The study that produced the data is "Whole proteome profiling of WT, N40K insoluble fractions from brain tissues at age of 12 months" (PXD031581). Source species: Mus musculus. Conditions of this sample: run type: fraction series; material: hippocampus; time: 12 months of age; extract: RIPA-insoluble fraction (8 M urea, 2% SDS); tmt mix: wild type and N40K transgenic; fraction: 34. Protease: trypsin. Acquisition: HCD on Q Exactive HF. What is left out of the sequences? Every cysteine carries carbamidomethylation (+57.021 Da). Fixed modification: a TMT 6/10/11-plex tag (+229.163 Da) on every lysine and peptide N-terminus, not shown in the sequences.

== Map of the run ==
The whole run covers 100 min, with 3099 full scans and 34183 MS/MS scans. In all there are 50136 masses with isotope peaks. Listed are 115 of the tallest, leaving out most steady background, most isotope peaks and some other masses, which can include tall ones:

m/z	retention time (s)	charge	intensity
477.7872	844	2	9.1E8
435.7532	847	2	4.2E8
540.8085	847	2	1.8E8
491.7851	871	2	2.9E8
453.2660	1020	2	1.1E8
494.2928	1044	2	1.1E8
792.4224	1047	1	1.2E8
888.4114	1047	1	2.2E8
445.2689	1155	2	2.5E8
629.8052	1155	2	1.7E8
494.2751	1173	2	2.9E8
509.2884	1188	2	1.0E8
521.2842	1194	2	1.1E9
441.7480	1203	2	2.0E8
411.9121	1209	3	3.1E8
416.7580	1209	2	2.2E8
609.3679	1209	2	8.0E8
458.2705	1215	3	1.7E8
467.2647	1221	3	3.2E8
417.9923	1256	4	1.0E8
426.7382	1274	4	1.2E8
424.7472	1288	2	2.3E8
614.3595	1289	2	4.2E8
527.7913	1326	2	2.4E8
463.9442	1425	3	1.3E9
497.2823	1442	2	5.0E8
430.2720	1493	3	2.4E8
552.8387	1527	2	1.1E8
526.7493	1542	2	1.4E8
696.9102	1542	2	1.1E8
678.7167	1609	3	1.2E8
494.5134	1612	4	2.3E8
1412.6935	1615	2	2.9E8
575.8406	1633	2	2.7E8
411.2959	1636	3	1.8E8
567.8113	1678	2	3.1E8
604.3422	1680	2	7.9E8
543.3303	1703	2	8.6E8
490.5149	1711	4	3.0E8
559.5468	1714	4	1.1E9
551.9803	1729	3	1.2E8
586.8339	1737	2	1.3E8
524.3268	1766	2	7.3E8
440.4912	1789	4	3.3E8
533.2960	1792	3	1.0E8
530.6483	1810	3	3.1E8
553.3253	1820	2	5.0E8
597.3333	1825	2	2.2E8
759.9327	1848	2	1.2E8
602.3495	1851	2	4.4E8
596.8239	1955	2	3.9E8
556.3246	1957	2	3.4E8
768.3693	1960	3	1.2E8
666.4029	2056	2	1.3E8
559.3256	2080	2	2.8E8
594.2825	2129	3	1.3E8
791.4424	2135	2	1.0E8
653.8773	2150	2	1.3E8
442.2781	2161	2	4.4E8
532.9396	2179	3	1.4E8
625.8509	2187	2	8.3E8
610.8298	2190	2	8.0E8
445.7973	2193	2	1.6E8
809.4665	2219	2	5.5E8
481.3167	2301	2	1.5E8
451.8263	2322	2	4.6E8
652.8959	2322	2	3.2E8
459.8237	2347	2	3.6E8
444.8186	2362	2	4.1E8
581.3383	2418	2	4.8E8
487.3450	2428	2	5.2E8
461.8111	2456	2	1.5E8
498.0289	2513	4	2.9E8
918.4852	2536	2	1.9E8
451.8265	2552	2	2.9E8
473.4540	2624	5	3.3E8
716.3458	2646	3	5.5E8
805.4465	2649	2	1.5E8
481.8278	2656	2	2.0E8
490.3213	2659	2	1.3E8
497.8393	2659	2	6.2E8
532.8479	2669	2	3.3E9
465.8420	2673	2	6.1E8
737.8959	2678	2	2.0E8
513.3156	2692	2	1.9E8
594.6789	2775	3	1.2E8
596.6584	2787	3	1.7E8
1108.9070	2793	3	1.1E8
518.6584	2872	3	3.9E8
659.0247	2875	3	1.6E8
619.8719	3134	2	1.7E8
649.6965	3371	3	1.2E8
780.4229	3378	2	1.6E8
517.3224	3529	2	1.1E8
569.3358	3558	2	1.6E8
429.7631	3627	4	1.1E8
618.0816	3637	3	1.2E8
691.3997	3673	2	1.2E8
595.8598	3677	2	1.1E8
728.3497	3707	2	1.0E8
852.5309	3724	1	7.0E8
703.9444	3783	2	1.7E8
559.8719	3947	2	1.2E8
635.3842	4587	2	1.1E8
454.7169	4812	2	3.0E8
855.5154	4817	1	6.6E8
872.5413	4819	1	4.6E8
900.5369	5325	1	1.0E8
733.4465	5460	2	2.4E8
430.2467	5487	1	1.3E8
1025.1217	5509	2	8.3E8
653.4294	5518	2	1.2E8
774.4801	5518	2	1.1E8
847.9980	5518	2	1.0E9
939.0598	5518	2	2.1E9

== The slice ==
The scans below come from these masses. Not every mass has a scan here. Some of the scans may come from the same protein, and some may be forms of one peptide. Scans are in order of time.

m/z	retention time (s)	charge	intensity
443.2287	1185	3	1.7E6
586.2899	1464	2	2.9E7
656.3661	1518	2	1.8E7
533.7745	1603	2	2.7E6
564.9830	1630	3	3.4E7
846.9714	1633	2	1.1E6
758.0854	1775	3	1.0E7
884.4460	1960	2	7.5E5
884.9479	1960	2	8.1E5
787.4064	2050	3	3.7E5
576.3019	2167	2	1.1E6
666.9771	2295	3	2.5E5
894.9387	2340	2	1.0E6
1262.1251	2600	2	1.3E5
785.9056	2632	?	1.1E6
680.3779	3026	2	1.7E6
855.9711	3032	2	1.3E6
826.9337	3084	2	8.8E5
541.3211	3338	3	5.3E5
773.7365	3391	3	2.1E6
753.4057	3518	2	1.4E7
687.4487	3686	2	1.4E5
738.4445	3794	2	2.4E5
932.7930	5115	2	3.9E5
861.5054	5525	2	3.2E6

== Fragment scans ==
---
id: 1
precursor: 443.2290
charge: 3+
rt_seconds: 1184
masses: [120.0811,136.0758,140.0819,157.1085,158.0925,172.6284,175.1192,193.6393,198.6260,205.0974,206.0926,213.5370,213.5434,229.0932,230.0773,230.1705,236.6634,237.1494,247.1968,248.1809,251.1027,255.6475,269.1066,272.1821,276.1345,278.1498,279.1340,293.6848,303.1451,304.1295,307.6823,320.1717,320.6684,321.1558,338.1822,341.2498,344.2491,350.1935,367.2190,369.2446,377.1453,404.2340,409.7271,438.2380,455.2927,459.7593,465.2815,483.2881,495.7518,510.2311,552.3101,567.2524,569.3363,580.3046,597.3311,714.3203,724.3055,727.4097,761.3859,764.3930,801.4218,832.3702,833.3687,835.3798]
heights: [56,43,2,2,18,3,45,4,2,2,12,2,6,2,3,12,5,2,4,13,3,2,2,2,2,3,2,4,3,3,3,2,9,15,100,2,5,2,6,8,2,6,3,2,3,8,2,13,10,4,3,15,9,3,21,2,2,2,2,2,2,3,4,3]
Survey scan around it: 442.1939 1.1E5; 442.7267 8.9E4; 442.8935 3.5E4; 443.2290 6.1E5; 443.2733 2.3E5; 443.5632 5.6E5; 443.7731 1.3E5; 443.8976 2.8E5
Sequence: RNNFGGDYR
Assignment confidence: near certain, 99%
Interpreted peaks: y1 175.1192; y2 338.1822; y4 510.2311; y5 567.2524; y6 714.3203; b1++ 193.6393; b3++ 307.6823; b5++ 409.7271; b6++ 438.2380; b7++ 495.7518; y1-H2O 157.1085; y1-NH3 158.0925; y2-H2O 320.1717; y2-NH3 321.1558; b2-NH3 483.2881; b3-NH3 597.3311; b5-NH3 801.4218; internal FG 205.0974; internal NN 229.0932; internal GGD 230.0773; internal FGGD 377.1453; immonium F 120.0811; immonium Y 136.0758; tag ion 230.1705

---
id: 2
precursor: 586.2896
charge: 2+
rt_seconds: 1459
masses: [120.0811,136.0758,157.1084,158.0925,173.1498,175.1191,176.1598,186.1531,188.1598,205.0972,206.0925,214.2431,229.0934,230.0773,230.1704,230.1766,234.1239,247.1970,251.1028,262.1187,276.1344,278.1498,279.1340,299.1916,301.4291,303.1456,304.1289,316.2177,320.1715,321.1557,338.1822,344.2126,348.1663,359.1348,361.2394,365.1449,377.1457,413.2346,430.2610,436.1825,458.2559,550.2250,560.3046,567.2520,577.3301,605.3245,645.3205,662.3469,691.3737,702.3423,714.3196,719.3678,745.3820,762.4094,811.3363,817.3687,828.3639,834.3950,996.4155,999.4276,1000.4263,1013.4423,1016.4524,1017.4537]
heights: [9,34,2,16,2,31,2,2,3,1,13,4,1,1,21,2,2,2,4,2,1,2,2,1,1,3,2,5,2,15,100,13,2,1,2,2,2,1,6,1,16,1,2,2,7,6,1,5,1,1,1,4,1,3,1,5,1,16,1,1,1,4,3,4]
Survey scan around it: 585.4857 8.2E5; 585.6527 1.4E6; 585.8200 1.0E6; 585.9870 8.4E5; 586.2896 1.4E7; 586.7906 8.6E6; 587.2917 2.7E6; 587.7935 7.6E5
Compared with scan 1, this peptide measures about 156.10 Da lighter. The peaks in common include scan 1's y1, y2, y5 and y6.
Sequence: NNFGGDYR
Assignment confidence: near certain, 99%
Interpreted peaks: y1 175.1191; y2 338.1822; y5 567.2520; y6 714.3196; y7 828.3639; b1 344.2126; b2 458.2559; b3 605.3245; b4 662.3469; b5 719.3678; b6 834.3950; y1-H2O 157.1084; y1-NH3 158.0925; y2-H2O 320.1715; y2-NH3 321.1557; y3-NH3 436.1825; y5-NH3 550.2250; y7-NH3 811.3363; b4-NH3 645.3205; b5-NH3 702.3423; b6-NH3 817.3687; a1 316.2177; a2 430.2610; a3 577.3301; a5 691.3737; internal FG 205.0972; internal GGD 230.0773; internal NF-CO 234.1239; internal NF 262.1187; internal FGGD 377.1457; immonium F 120.0811; immonium Y 136.0758; tag ion 230.1704

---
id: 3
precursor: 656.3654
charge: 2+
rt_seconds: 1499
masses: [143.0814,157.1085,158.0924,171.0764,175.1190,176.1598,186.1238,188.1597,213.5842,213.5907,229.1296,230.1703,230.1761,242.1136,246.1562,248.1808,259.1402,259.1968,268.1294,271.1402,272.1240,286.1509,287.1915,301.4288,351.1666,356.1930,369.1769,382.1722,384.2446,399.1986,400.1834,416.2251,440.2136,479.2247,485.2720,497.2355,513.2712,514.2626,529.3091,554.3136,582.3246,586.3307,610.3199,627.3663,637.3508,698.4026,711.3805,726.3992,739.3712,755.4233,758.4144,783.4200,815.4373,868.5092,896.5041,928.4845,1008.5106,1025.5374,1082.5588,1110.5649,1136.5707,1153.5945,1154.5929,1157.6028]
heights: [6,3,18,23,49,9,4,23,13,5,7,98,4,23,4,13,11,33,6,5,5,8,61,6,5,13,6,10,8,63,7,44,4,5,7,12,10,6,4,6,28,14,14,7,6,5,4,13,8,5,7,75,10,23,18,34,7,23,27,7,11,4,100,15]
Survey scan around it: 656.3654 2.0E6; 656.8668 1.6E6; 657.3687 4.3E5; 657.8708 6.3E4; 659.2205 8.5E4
Sequence: GPP[Oxidation]GTAGIP[Oxidation]GAR
Assignment confidence: likely, 75%
Alternative assignments: something unlisted - long shot, 25%
Interpreted peaks: y1 175.1190; y2 246.1562; y4 416.2251; y5 529.3091; y6 586.3307; y8 758.4144; y9 815.4373; y10 928.4845; y11 1025.5374; y11++ 513.2712; b1 287.1915; b2 384.2446; b4 554.3136; b6 726.3992; b7 783.4200; b8 896.5041; y1-H2O 157.1085; y1-NH3 158.0924; y2-NH3 229.1296; y3-NH3 286.1509; y4-NH3 399.1986; y11-NH3 1008.5106; b5-H2O 637.3508; a1 259.1968; a6 698.4026; a7 755.4233; a8 868.5092; internal P[Oxidation]G-CO 143.0814; internal P[Oxidation]G 171.0764; internal P[Oxidation]GA 242.1136; internal PP[Oxidation]G 268.1294; internal P[Oxidation]GT 272.1240; internal PP[Oxidation]GT 369.1769; internal P[Oxidation]GTAG 400.1834; internal PP[Oxidation]GTA 440.2136; internal PP[Oxidation]GTAG 497.2355; tag ion 230.1703

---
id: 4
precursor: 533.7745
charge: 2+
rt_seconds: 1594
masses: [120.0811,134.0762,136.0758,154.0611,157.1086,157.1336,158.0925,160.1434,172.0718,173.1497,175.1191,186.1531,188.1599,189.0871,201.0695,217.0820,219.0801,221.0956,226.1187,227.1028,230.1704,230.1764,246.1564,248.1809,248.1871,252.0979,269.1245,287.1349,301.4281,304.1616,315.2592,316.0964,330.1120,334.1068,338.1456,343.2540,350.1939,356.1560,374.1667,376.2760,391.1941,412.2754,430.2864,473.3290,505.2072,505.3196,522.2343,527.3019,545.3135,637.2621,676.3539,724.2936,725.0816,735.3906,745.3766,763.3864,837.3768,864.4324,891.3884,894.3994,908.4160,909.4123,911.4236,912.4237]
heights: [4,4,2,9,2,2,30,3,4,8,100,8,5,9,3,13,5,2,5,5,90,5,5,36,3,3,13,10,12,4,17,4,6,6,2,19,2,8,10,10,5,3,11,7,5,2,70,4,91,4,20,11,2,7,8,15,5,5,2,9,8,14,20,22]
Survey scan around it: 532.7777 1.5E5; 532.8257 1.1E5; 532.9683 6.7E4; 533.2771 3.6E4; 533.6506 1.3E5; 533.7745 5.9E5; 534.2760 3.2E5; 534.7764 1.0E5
Sequence: LSDMSER
Assignment confidence: near certain, 99%
Interpreted peaks: y1 175.1191; y2 304.1616; y3 391.1941; y4 522.2343; y5 637.2621; y6 724.2936; b1 343.2540; b2 430.2864; b3 545.3135; b4 676.3539; b5 763.3864; y1-H2O 157.1086; y1-NH3 158.0925; y2-NH3 287.1349; y3-NH3 374.1667; y4-NH3 505.2072; b2-H2O 412.2754; b3-H2O 527.3019; b5-H2O 745.3766; a1 315.2592; a5 735.3906; internal SE-CO 189.0871; internal MS-H2O 201.0695; internal SE 217.0820; internal MS 219.0801; internal SDM-H2O 316.0964; internal SDM 334.1068; tag ion 230.1704

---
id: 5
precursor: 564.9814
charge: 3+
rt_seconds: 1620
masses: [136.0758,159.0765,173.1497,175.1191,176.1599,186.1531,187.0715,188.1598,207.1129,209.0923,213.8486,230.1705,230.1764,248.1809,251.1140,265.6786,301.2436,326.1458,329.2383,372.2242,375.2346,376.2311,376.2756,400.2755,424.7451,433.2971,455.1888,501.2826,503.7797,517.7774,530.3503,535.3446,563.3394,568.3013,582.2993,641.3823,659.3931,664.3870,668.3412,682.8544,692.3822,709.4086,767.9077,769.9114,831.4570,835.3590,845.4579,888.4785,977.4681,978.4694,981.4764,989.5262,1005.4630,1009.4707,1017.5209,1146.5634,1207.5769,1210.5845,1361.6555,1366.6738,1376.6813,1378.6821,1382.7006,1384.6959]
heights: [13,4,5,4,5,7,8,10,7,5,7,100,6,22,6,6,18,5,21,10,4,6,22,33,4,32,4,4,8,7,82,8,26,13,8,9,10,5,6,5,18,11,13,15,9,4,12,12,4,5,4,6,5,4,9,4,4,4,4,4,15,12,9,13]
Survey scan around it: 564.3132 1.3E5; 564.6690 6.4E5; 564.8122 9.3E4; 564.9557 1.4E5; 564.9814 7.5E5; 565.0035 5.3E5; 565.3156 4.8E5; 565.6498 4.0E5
Sequence: VAYERGEEPGK
Assignment confidence: near certain, 99%
Interpreted peaks: y1 376.2756; y2 433.2971; y3 530.3503; y3++ 265.6786; y4 659.3931; y6 845.4579; y7++ 501.2826; y10++ 682.8544; b1 329.2383; b2 400.2755; b3 563.3394; b4 692.3822; b5++ 424.7451; b7++ 517.7774; b8++ 582.2993; y4-H2O 641.3823; b5-NH3 831.4570; b6-NH3 888.4785; b7-NH3 1017.5209; b8-NH3 1146.5634; a1 301.2436; a3 535.3446; a4 664.3870; internal GE-CO 159.0765; internal GE 187.0715; immonium Y 136.0758; tag ion 230.1705

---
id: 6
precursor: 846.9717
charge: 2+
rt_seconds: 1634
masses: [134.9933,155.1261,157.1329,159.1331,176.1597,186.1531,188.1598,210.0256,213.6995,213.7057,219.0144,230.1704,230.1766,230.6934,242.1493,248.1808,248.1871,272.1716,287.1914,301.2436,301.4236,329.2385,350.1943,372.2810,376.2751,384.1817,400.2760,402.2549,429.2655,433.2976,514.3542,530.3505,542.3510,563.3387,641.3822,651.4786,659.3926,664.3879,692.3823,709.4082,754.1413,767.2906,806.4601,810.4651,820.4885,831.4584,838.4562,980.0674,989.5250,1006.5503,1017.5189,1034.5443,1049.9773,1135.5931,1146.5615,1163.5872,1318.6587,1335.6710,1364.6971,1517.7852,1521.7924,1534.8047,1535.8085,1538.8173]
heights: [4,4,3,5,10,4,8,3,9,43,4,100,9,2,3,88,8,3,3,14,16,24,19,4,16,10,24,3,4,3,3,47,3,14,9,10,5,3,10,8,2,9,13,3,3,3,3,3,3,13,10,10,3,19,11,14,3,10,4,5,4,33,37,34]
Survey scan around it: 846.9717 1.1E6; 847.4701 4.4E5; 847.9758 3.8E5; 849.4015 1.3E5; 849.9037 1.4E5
The same neutral mass as scan 5, in a different charge state and at about the same time. Recurring here: that scan's b1, b2, b3, b4, y1, y2, y3 and y4.
Sequence: VAYERGEEPGK
Assignment confidence: near certain, 99%
Interpreted peaks: y1 376.2751; y2 433.2976; y3 530.3505; y4 659.3926; y10 1364.6971; b1 329.2385; b2 400.2760; b3 563.3387; b4 692.3823; b7 1034.5443; b8 1163.5872; y4-H2O 641.3822; b5-NH3 831.4584; b7-NH3 1017.5189; b8-NH3 1146.5615; a1 301.2436; a2 372.2810; a4 664.3879; a7 1006.5503; a8 1135.5931; precursor-NH3++ 838.4562; tag ion 230.1704

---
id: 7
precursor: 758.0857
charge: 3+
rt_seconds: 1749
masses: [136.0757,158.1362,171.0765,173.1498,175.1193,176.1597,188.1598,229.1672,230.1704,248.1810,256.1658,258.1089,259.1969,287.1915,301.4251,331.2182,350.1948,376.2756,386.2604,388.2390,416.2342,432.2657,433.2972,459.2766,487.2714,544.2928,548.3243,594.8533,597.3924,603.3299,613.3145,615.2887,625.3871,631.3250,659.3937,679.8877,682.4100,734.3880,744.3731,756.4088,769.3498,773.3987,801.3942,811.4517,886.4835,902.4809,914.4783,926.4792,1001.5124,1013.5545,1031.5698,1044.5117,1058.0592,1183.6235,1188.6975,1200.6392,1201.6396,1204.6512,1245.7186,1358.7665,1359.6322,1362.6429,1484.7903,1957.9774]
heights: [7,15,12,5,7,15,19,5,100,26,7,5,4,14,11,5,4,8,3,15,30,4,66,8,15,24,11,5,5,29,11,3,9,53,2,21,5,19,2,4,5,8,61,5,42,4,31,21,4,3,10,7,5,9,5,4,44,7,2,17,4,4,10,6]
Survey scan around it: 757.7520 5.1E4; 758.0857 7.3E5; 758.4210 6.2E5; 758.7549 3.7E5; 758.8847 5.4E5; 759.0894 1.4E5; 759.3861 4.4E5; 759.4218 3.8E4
Sequence: GEAGSP[Oxidation]GIP[Oxidation]GPKGEDGK
Assignment confidence: very likely, 90%
Interpreted peaks: y1 376.2756; y2 433.2972; y3 548.3243; y5 734.3880; y7 1188.6975; y7++ 594.8533; y8 1245.7186; y9 1358.7665; y9++ 679.8877; b1 287.1915; b2 416.2342; b3 487.2714; b4 544.2928; b5 631.3250; b6 744.3731; b7 801.3942; b8 914.4783; b5-H2O 613.3145; a1 259.1969; a2 388.2390; a3 459.2766; a5 603.3299; a7 773.3987; a8 886.4835; internal P[Oxidation]G 171.0765; internal EAG 258.1089; internal P[Oxidation]GPK 625.3871; internal P[Oxidation]GPKG 682.4100; internal PKGED 756.4088; internal P[Oxidation]GPKGE 811.4517; tag ion 230.1704

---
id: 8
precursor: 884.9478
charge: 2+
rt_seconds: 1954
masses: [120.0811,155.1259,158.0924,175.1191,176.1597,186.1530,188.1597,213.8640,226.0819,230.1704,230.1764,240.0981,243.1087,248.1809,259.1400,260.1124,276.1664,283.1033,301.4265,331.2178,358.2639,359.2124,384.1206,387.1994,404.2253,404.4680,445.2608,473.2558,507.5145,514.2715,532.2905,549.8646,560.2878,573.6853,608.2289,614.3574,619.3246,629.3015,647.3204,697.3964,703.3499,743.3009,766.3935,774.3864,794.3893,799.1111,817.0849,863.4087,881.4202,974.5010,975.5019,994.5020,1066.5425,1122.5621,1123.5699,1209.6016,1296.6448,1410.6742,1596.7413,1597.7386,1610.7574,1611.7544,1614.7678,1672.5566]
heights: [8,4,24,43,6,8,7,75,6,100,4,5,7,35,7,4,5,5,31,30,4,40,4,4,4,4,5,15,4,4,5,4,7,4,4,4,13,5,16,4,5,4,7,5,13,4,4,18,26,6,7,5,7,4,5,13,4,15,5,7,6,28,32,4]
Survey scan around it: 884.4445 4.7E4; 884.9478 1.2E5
Sequence: ENSSFSLAGNQQTR selected as M+1
Assignment confidence: near certain, 99%
Interpreted peaks: y1 175.1191; y2 276.1664; y3 404.2253; y6 703.3499; y7 774.3864; y9 974.5010; b1 359.2124; b2 473.2558; b3 560.2878; b4 647.3204; b5 794.3893; b6 881.4202; b7 994.5020; b9 1122.5621; y1-NH3 158.0924; y2-NH3 259.1400; y3-NH3 387.1994; y4-H2O 514.2715; b6-H2O 863.4087; a1 331.2178; a2 445.2608; a4 619.3246; a5 766.3935; internal AGN 243.1087; immonium F 120.0811; tag ion 230.1704; y9 M+1 975.5019; b9 M+1 1123.5699

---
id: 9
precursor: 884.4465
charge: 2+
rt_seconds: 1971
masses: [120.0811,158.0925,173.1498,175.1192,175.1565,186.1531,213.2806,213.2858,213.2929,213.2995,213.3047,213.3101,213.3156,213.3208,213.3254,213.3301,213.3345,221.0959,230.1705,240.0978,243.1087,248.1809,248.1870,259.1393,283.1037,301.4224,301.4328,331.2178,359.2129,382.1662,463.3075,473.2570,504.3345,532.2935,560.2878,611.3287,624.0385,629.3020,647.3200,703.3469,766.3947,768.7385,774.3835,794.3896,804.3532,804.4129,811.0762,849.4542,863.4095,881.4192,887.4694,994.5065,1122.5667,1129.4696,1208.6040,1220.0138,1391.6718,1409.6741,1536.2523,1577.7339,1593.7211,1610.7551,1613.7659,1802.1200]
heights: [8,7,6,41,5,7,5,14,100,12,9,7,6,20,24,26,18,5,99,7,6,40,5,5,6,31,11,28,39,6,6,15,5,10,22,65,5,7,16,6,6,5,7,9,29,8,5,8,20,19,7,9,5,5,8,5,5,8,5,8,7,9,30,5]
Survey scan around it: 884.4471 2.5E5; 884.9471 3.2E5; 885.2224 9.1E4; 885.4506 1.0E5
Sequence: ENSSFSLAGNQQTR
Assignment confidence: near certain, 99%
Interpreted peaks: y1 175.1192; y6 703.3469; y7 774.3835; y8 887.4694; y11 1208.6040; y13 1409.6741; b1 359.2129; b2 473.2570; b3 560.2878; b4 647.3200; b5 794.3896; b6 881.4192; b7 994.5065; b9 1122.5667; y1-NH3 158.0925; y2-NH3 259.1393; y13-H2O 1391.6718; b6-H2O 863.4095; a1 331.2178; a5 766.3947; internal AGN 243.1087; immonium F 120.0811; tag ion 230.1705

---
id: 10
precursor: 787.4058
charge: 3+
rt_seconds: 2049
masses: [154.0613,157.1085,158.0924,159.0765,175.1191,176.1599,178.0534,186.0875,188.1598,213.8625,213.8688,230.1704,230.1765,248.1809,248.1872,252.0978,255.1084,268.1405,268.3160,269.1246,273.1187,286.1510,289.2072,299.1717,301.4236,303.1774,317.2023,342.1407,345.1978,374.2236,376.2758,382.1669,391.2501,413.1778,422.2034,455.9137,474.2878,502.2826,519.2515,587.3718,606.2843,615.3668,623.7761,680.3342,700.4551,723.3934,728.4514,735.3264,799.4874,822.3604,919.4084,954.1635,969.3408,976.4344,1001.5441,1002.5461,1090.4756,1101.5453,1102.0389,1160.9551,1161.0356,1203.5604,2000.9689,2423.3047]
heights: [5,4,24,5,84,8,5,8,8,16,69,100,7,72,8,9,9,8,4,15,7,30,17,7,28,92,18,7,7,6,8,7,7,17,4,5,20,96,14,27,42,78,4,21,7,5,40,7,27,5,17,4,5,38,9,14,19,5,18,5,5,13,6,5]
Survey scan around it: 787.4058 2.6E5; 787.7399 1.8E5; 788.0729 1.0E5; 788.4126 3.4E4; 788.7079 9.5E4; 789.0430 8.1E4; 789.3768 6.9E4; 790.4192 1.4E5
Sequence: SGQILASDRLNGPSESSEQR
Assignment confidence: near certain, 99%
Interpreted peaks: y1 175.1191; y2 303.1774; y4 519.2515; y5 606.2843; y6 735.3264; y7 822.3604; y8 919.4084; y9 976.4344; y10 1090.4756; y11 1203.5604; y12++ 680.3342; b1 317.2023; b2 374.2236; b3 502.2826; b4 615.3668; b5 728.4514; b6 799.4874; b8 1001.5441; y1-H2O 157.1085; y1-NH3 158.0924; y2-NH3 286.1510; a1 289.2072; a3 474.2878; a4 587.3718; a5 700.4551; internal AS 159.0765; internal GQ 186.0875; internal NGP 269.1246; internal GQI 299.1717; tag ion 230.1704

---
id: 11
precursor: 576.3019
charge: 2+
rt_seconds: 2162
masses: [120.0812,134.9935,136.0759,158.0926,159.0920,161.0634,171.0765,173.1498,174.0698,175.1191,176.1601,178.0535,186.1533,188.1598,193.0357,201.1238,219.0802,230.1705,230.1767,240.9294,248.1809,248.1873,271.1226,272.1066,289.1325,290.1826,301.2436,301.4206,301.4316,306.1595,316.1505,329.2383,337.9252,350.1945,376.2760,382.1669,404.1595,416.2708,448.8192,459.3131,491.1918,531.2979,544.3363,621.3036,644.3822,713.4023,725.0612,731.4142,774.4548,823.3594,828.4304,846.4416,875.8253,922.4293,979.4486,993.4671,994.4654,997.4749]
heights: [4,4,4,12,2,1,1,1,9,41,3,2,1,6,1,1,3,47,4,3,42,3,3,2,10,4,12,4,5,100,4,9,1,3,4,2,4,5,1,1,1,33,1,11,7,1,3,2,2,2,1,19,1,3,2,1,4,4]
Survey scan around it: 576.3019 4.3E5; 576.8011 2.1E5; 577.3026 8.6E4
Sequence: VSDLSDMR
Assignment confidence: near certain, 99%
Interpreted peaks: y1 175.1191; y2 306.1595; y5 621.3036; y7 823.3594; b1 329.2383; b2 416.2708; b3 531.2979; b4 644.3822; b5 731.4142; b6 846.4416; y1-NH3 158.0926; y2-NH3 289.1325; y3-NH3 404.1595; y4-NH3 491.1918; b5-H2O 713.4023; b6-H2O 828.4304; a1 301.2436; internal LS 201.1238; internal SDL 316.1505; tag ion 230.1705

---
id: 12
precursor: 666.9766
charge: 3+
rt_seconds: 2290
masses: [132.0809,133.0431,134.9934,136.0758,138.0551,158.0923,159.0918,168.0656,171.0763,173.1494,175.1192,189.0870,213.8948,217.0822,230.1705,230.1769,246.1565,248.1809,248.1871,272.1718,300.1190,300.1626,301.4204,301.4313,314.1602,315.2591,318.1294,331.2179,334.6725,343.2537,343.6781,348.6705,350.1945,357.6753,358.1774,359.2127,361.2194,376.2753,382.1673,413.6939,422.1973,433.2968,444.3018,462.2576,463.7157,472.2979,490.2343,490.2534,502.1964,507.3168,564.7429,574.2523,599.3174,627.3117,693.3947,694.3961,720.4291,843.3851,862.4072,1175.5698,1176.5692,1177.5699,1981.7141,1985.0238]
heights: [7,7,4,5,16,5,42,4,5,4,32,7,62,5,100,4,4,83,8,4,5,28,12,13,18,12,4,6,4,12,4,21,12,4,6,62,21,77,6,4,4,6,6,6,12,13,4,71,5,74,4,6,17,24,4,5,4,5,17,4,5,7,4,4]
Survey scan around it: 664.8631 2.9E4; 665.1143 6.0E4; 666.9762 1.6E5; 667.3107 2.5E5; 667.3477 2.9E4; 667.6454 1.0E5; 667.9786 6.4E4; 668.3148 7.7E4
Sequence: EMHSETSDCWMK
Assignment confidence: near certain, 99%
Interpreted peaks: y1 376.2753; y2 507.3168; y3 693.3947; b1 359.2127; b2 490.2534; b3 627.3117; b3++ 314.1602; b4++ 357.6753; b5 843.3851; b5++ 422.1973; b4-H2O++ 348.6705; b6-H2O++ 463.7157; b8-H2O++ 564.7429; a1 331.2179; a2 462.2576; a3 599.3174; internal TS-H2O 171.0763; internal TS 189.0870; internal SE 217.0822; internal WM 318.1294; immonium C(cam) 133.0431; immonium W 159.0918; tag ion 230.1705

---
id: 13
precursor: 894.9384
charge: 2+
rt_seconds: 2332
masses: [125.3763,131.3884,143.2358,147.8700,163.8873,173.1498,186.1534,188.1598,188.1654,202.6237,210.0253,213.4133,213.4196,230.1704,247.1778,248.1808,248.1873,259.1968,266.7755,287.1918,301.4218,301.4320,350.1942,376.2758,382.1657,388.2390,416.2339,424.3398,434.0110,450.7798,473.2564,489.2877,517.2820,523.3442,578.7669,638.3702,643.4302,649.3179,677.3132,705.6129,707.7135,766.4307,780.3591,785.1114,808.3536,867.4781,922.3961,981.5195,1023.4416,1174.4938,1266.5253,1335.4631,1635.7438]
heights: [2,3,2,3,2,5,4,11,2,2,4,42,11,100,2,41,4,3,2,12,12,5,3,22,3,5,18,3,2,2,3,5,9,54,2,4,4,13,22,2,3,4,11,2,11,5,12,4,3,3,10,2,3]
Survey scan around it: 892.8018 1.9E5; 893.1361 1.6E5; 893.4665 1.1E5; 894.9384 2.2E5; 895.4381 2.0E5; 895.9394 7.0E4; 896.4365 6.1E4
Sequence: GETCMNTQDFK
Assignment confidence: near certain, 99%
Interpreted peaks: y1 376.2758; y2 523.3442; y3 638.3702; y4 766.4307; y5 867.4781; y6 981.5195; b1 287.1918; b2 416.2339; b3 517.2820; b4 677.3132; b5 808.3536; b6 922.3961; b7 1023.4416; b9 1266.5253; a1 259.1968; a2 388.2390; a3 489.2877; a4 649.3179; a5 780.3591; tag ion 230.1704

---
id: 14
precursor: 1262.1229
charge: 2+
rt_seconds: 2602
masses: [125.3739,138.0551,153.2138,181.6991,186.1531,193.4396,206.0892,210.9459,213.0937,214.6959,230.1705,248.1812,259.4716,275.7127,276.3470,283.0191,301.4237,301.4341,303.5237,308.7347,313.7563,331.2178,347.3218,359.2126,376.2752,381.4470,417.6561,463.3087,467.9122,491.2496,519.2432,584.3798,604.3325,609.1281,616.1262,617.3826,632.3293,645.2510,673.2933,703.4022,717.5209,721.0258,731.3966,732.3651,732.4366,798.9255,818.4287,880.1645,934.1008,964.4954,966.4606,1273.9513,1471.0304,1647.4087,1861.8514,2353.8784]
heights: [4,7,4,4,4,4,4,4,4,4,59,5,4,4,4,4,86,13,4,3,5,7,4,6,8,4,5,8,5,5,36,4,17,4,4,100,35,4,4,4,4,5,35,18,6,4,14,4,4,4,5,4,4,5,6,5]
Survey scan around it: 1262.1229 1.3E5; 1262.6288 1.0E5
Sequence: ECLVSSSGNDNTENGLPGSK
Assignment confidence: very likely, 90%
Interpreted peaks: y1 376.2752; y2 463.3087; y4 617.3826; b1 359.2126; b2 519.2432; b3 632.3293; b4 731.3966; b5 818.4287; a1 331.2178; a2 491.2496; a3 604.3325; a4 703.4022; tag ion 230.1705

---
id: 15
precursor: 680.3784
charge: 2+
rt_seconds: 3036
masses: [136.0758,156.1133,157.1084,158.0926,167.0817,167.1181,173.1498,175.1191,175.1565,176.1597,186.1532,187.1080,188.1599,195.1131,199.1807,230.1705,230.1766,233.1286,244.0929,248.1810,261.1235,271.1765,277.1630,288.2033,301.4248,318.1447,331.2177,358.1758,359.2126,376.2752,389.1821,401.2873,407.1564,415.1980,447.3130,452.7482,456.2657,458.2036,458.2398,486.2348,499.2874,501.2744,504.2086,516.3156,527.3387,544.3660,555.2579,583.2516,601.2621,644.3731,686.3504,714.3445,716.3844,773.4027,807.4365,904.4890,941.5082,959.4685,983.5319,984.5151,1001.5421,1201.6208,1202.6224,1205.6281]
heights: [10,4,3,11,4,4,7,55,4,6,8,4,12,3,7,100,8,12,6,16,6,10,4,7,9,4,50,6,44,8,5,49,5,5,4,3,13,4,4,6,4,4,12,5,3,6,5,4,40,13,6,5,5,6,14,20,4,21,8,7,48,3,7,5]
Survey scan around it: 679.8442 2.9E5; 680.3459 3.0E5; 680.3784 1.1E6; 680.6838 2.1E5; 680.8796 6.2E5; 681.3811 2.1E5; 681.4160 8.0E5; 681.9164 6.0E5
Sequence: EPPYGADILR
Assignment confidence: near certain, 99%
Interpreted peaks: y1 175.1191; y2 288.2033; y3 401.2873; y4 516.3156; y6 644.3731; y7 807.4365; y8 904.4890; y8++ 452.7482; y9 1001.5421; y9++ 501.2744; b1 359.2126; b2 456.2657; b4 716.3844; b5 773.4027; b7 959.4685; y1-H2O 157.1084; y1-NH3 158.0926; y2-NH3 271.1765; y4-NH3 499.2874; y9-H2O 983.5319; y9-NH3 984.5151; a1 331.2177; internal PP-CO 167.1181; internal PP 195.1131; internal PY-CO 233.1286; internal GAD 244.0929; internal PY 261.1235; internal PYG 318.1447; internal PPY 358.1758; internal PYGA 389.1821; internal YGAD 407.1564; internal PPYG 415.1980; internal PPYGA 486.2348; internal PYGAD 504.2086; internal PPYGAD 601.2621; immonium Y 136.0758; tag ion 230.1705

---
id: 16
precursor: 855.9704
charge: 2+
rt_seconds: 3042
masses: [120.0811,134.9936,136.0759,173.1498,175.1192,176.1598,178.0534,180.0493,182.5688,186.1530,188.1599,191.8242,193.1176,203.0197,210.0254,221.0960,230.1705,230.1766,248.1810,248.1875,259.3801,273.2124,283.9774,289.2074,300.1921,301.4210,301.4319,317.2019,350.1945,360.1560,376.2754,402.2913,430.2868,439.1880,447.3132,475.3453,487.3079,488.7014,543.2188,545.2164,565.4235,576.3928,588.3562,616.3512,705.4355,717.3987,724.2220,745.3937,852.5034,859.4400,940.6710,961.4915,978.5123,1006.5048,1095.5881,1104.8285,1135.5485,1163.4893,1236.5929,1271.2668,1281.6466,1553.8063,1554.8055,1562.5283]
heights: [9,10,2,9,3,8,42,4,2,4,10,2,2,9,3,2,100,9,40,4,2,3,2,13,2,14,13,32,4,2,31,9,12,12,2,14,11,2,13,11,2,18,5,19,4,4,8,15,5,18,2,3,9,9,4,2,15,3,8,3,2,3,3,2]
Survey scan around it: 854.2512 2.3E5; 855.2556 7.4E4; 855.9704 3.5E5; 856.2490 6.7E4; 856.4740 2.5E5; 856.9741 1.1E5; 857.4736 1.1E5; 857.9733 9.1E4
Sequence: SLGEENFETVK
Assignment confidence: near certain, 99%
Interpreted peaks: y1 376.2754; y2 475.3453; y3 576.3928; y4 705.4355; y5 852.5034; y7 1095.5881; y9 1281.6466; b1 317.2019; b2 430.2868; b3 487.3079; b4 616.3512; b5 745.3937; b6 859.4400; b7 1006.5048; b8 1135.5485; b9 1236.5929; a1 289.2074; a2 402.2913; a4 588.3562; a5 717.3987; a7 978.5123; immonium F 120.0811; tag ion 230.1705

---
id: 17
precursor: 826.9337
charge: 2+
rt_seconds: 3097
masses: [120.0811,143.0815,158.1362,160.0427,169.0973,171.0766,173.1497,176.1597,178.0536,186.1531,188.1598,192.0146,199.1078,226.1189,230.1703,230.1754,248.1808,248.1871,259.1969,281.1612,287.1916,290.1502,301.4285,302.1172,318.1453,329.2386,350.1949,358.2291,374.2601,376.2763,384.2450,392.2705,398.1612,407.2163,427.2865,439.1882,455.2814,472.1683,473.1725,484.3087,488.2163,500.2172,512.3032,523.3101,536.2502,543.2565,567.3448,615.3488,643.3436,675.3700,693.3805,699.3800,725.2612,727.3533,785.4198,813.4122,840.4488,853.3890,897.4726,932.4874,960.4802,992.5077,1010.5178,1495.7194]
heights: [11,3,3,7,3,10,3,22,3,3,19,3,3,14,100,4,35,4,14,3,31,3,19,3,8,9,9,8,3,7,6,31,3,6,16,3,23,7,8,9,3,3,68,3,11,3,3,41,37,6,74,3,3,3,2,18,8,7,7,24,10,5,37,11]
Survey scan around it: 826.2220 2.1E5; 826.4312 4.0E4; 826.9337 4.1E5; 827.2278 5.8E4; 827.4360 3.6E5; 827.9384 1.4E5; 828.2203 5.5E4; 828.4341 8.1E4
Sequence: GPAGMP[Oxidation]GFP[Oxidation]GM[Oxidation]K
Assignment confidence: likely, 75%
Alternative assignments: something unlisted - long shot, 25%
Interpreted peaks: y1 376.2763; y2 523.3101; y4 693.3805; y5 840.4488; y6 897.4726; y7 1010.5178; b1 287.1916; b2 384.2450; b3 455.2814; b4 512.3032; b5 643.3436; b7 813.4122; b8 960.4802; y4-H2O 675.3700; a1 259.1969; a3 427.2865; a4 484.3087; a5 615.3488; a7 785.4198; a8 932.4874; internal P[Oxidation]G-CO 143.0815; internal PA 169.0973; internal P[Oxidation]G 171.0766; internal PAG 226.1189; internal GMP[Oxidation] 302.1172; internal P[Oxidation]GF 318.1453; internal P[Oxidation]GFP[Oxidation]G 488.2163; immonium F 120.0811; tag ion 230.1703

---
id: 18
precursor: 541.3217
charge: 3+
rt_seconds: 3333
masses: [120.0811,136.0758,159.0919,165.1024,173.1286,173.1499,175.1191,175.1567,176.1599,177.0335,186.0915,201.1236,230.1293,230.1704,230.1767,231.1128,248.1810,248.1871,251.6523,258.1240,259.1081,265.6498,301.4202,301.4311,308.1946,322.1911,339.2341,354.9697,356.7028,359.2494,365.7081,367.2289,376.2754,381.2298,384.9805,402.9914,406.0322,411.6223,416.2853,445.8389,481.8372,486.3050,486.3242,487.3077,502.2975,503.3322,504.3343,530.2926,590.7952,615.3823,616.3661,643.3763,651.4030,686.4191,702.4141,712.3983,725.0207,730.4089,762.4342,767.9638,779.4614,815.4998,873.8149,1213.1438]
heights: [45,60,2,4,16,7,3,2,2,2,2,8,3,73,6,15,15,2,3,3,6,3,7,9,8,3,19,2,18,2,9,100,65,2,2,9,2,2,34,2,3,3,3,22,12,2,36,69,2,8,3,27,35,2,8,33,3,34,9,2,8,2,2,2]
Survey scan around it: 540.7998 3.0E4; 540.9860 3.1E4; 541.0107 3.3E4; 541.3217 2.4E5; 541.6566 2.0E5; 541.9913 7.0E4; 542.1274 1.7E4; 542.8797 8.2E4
Sequence: HYLSLQFQK
Assignment confidence: near certain, 99%
Interpreted peaks: y1 376.2754; y2 504.3343; y3 651.4030; y4 779.4614; b1 367.2289; b2 530.2926; b2++ 265.6498; b3 643.3763; b3++ 322.1911; b4 730.4089; b4++ 365.7081; y1-NH3 359.2494; y2-H2O 486.3242; y2-NH3 487.3077; y4-NH3 762.4342; b4-H2O 712.3983; b4-H2O++ 356.7028; a1 339.2341; a2 502.2975; a3 615.3823; a4 702.4141; internal LS-CO 173.1286; internal LS 201.1236; immonium F 120.0811; immonium Y 136.0758; tag ion 230.1704

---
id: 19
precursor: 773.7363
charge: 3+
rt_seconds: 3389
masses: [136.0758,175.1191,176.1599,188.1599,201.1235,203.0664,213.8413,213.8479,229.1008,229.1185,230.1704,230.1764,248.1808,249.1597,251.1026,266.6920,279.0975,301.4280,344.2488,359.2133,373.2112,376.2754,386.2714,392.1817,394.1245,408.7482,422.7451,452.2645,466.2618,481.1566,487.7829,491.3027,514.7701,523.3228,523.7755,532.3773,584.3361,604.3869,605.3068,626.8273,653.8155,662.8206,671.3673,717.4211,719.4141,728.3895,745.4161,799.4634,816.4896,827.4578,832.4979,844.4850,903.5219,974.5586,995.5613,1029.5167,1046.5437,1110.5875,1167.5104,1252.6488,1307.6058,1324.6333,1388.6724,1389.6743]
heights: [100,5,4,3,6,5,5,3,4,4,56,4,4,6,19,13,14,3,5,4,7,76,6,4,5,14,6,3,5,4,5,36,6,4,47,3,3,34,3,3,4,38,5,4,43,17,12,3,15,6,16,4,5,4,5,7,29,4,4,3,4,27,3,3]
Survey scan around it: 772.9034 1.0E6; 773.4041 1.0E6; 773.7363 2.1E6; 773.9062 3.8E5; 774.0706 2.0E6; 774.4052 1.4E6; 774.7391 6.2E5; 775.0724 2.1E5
Sequence: RASGSGVSDYDYLDLDK
Assignment confidence: near certain, 99%
Interpreted peaks: y1 376.2754; y2 491.3027; y3 604.3869; y4 719.4141; y5 832.4979; y6 995.5613; y7 1110.5875; y9 1388.6724; b1 386.2714; b6 745.4161; b6++ 373.2112; b7 844.4850; b7++ 422.7451; b8++ 466.2618; b9 1046.5437; b9++ 523.7755; b10++ 605.3068; b11 1324.6333; b11++ 662.8206; b4-NH3 584.3361; b5-NH3 671.3673; b6-NH3 728.3895; b7-NH3 827.4578; b9-NH3 1029.5167; b9-H2O++ 514.7701; b11-NH3 1307.6058; b11-H2O++ 653.8155; a6 717.4211; a7 816.4896; internal LD-CO 201.1235; internal SD 203.0664; internal LD 229.1185; internal DY-CO 251.1026; internal DY 279.0975; internal DYL 392.1817; internal DYD 394.1245; internal SDYD 481.1566; immonium Y 136.0758; tag ion 230.1704; y9 M+1 1389.6743

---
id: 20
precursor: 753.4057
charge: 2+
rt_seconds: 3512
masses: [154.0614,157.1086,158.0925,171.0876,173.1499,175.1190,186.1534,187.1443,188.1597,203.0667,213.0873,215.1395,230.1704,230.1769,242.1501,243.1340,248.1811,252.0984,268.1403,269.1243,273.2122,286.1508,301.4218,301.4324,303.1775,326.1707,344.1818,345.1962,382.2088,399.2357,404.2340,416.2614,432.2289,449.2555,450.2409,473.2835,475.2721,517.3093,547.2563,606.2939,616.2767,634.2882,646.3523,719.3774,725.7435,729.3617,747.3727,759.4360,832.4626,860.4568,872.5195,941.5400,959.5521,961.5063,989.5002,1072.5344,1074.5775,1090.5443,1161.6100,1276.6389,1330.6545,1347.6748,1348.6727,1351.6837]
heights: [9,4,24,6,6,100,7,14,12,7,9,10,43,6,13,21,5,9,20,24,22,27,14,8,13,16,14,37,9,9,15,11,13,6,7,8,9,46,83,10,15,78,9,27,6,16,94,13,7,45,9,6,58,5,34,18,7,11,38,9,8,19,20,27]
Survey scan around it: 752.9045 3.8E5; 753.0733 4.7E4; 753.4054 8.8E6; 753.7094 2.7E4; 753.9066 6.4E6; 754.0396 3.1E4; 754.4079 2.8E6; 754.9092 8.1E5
Sequence: DSDSILETLQR
Assignment confidence: near certain, 99%
Interpreted peaks: y1 175.1190; y2 303.1775; y3 416.2614; y4 517.3093; y5 646.3523; y6 759.4360; y7 872.5195; y8 959.5521; y9 1074.5775; y10 1161.6100; b1 345.1962; b2 432.2289; b3 547.2563; b4 634.2882; b5 747.3727; b6 860.4568; b7 989.5002; b8 1090.5443; y1-H2O 157.1086; y1-NH3 158.0925; y2-NH3 286.1508; y3-NH3 399.2357; y8-H2O 941.5400; b4-H2O 616.2767; b5-H2O 729.3617; b8-H2O 1072.5344; a2 404.2340; a4 606.2939; a5 719.3774; a6 832.4626; a7 961.5063; internal TL-CO 187.1443; internal SD 203.0667; internal TL 215.1395; internal LQ 242.1501; internal LE 243.1340; internal LET-H2O 326.1707; internal LET 344.1818; tag ion 230.1704

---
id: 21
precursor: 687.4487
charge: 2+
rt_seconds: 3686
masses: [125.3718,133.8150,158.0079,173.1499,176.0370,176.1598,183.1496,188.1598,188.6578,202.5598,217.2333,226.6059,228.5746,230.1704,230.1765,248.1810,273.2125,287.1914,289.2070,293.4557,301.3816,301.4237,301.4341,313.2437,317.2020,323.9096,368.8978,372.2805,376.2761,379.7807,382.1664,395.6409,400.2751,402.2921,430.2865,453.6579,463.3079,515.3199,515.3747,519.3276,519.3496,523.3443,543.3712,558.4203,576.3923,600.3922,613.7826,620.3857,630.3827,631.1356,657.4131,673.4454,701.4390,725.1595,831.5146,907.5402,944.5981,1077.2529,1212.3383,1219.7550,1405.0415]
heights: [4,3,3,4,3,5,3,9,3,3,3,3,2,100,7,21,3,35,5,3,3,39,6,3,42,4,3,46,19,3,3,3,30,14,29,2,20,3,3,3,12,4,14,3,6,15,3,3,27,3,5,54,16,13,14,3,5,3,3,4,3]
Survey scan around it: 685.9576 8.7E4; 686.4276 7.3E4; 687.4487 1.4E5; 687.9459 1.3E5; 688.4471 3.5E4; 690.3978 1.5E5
Sequence: SILGTPLSK
Assignment confidence: very likely, 90%
Interpreted peaks: y1 376.2761; y2 463.3079; y3 576.3923; y4 673.4454; y6 831.5146; y7 944.5981; b1 317.2020; b2 430.2865; b3 543.3712; b4 600.3922; b5 701.4390; a1 289.2070; a2 402.2921; a3 515.3747; tag ion 230.1704

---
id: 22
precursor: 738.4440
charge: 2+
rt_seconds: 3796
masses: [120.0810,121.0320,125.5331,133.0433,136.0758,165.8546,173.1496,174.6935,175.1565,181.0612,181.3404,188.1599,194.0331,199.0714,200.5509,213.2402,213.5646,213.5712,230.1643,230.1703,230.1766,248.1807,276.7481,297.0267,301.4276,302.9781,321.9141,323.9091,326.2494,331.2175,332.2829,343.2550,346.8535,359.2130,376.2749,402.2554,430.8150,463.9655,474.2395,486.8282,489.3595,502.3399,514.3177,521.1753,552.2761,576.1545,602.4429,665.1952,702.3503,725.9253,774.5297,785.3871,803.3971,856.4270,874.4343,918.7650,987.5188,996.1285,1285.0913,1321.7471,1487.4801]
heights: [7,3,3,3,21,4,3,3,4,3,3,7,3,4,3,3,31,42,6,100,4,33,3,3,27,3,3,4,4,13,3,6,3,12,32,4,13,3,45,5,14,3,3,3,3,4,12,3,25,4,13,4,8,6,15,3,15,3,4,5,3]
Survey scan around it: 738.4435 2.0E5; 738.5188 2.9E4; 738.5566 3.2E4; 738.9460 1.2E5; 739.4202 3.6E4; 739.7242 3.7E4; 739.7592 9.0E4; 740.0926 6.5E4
Sequence: EDIDTALLK
Assignment confidence: near certain, 99%
Interpreted peaks: y1 376.2749; y2 489.3595; y3 602.4429; y5 774.5297; b1 359.2130; b2 474.2395; b4 702.3503; b5 803.3971; b6 874.4343; b7 987.5188; b5-H2O 785.3871; b6-H2O 856.4270; a1 331.2175; tag ion 230.1703

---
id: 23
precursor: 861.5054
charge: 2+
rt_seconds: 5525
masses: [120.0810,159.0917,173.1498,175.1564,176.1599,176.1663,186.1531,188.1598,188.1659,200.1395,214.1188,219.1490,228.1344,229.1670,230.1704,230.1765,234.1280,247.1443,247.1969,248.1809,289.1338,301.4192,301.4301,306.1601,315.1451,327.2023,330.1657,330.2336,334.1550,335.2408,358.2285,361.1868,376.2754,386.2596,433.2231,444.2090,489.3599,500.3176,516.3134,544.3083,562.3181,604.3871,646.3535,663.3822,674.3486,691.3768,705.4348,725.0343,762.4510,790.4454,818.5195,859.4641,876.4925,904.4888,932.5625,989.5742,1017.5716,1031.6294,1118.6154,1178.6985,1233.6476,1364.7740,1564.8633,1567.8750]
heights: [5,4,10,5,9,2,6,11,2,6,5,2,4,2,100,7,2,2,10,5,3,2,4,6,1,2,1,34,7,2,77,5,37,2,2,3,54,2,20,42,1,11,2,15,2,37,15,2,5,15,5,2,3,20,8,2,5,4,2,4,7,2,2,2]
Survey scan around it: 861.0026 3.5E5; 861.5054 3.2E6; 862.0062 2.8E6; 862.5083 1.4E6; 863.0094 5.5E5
Sequence: QWFVNITDIK
Assignment confidence: near certain, 99%
Interpreted peaks: y1 376.2754; y2 489.3599; y3 604.3871; y4 705.4348; y5 818.5195; y6 932.5625; y7 1031.6294; y7++ 516.3134; y8 1178.6985; y9 1364.7740; b1 358.2285; b2 544.3083; b3 691.3768; b4 790.4454; b5 904.4888; b6 1017.5716; b7 1118.6154; b8 1233.6476; b3-NH3 674.3486; a1 330.2336; a3 663.3822; a4 762.4510; a5 876.4925; a6 989.5742; internal NI-CO 200.1395; internal VN 214.1188; internal FV-CO 219.1490; internal NI 228.1344; internal FV 247.1443; internal WF-CO 306.1601; internal VNI 327.2023; internal ITD 330.1657; internal WF 334.1550; internal FVN 361.1868; internal WFV 433.2231; internal NITD 444.2090; immonium F 120.0810; immonium W 159.0917; tag ion 230.1704

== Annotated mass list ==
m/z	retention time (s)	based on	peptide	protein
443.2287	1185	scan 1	RNNFGGDYR	Dhx9
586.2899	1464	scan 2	NNFGGDYR	Dhx9
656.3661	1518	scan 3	GPP[Oxidation]GTAGIP[Oxidation]GAR (uncertain)	Col3a1, if the peptide is right
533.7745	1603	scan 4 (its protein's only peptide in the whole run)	LSDMSER	Col26a1 (rests on one peptide)
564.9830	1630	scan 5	VAYERGEEPGK	Dhx9
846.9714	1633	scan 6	VAYERGEEPGK	Dhx9
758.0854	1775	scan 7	GEAGSP[Oxidation]GIP[Oxidation]GPKGEDGK	Col3a1
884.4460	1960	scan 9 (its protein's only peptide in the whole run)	ENSSFSLAGNQQTR	Sp100 (rests on one peptide)
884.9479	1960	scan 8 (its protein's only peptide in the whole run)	ENSSFSLAGNQQTR selected as M+1	Sp100 (rests on one peptide)
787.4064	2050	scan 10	SGQILASDRLNGPSESSEQR	Magi3
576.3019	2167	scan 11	VSDLSDMR	Rb1cc1
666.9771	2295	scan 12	EMHSETSDCWMK	Magi3
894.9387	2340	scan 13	GETCMNTQDFK	Magi3
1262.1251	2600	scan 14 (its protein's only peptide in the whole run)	ECLVSSSGNDNTENGLPGSK	Scn4b (rests on one peptide)
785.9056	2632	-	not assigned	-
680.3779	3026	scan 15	EPPYGADILR	Iars2
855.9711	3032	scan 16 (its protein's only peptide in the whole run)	SLGEENFETVK	Matn2 (rests on one peptide)
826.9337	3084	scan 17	GPAGMP[Oxidation]GFP[Oxidation]GM[Oxidation]K (uncertain)	Col3a1, if the peptide is right
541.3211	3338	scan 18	HYLSLQFQK	Magi3
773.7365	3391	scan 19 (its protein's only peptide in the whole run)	RASGSGVSDYDYLDLDK	Trim9 (rests on one peptide)
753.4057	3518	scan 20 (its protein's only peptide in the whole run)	DSDSILETLQR	Ndufv2 (rests on one peptide)
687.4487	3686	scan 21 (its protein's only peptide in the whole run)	SILGTPLSK	Mtmr10 (rests on one peptide)
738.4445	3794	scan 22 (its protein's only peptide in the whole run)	EDIDTALLK	Tgfbrap1 (rests on one peptide)
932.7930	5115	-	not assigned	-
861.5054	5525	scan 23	QWFVNITDIK	Iars2

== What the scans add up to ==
- Scans 1, 2, 5 and 6: 3 peptides of ATP-dependent RNA helicase A (Dhx9, O70133). These scans cover residues 459-469 and 1331-1339 of its 1380 residues.
- Scans 10, 12, 13 and 18: 4 peptides of Membrane-associated guanylate kinase, WW and PDZ domain-containing protein 3 (Magi3, Q9EQJ9). These scans cover residues 117-125, 260-271, 525-535 and 547-566 of its 1476 residues.
- Scans 15 and 23: 2 peptides of Isoleucine--tRNA ligase, mitochondrial (Iars2, Q8BIJ6). These scans cover residues 480-489 and 688-697 of its 1012 residues.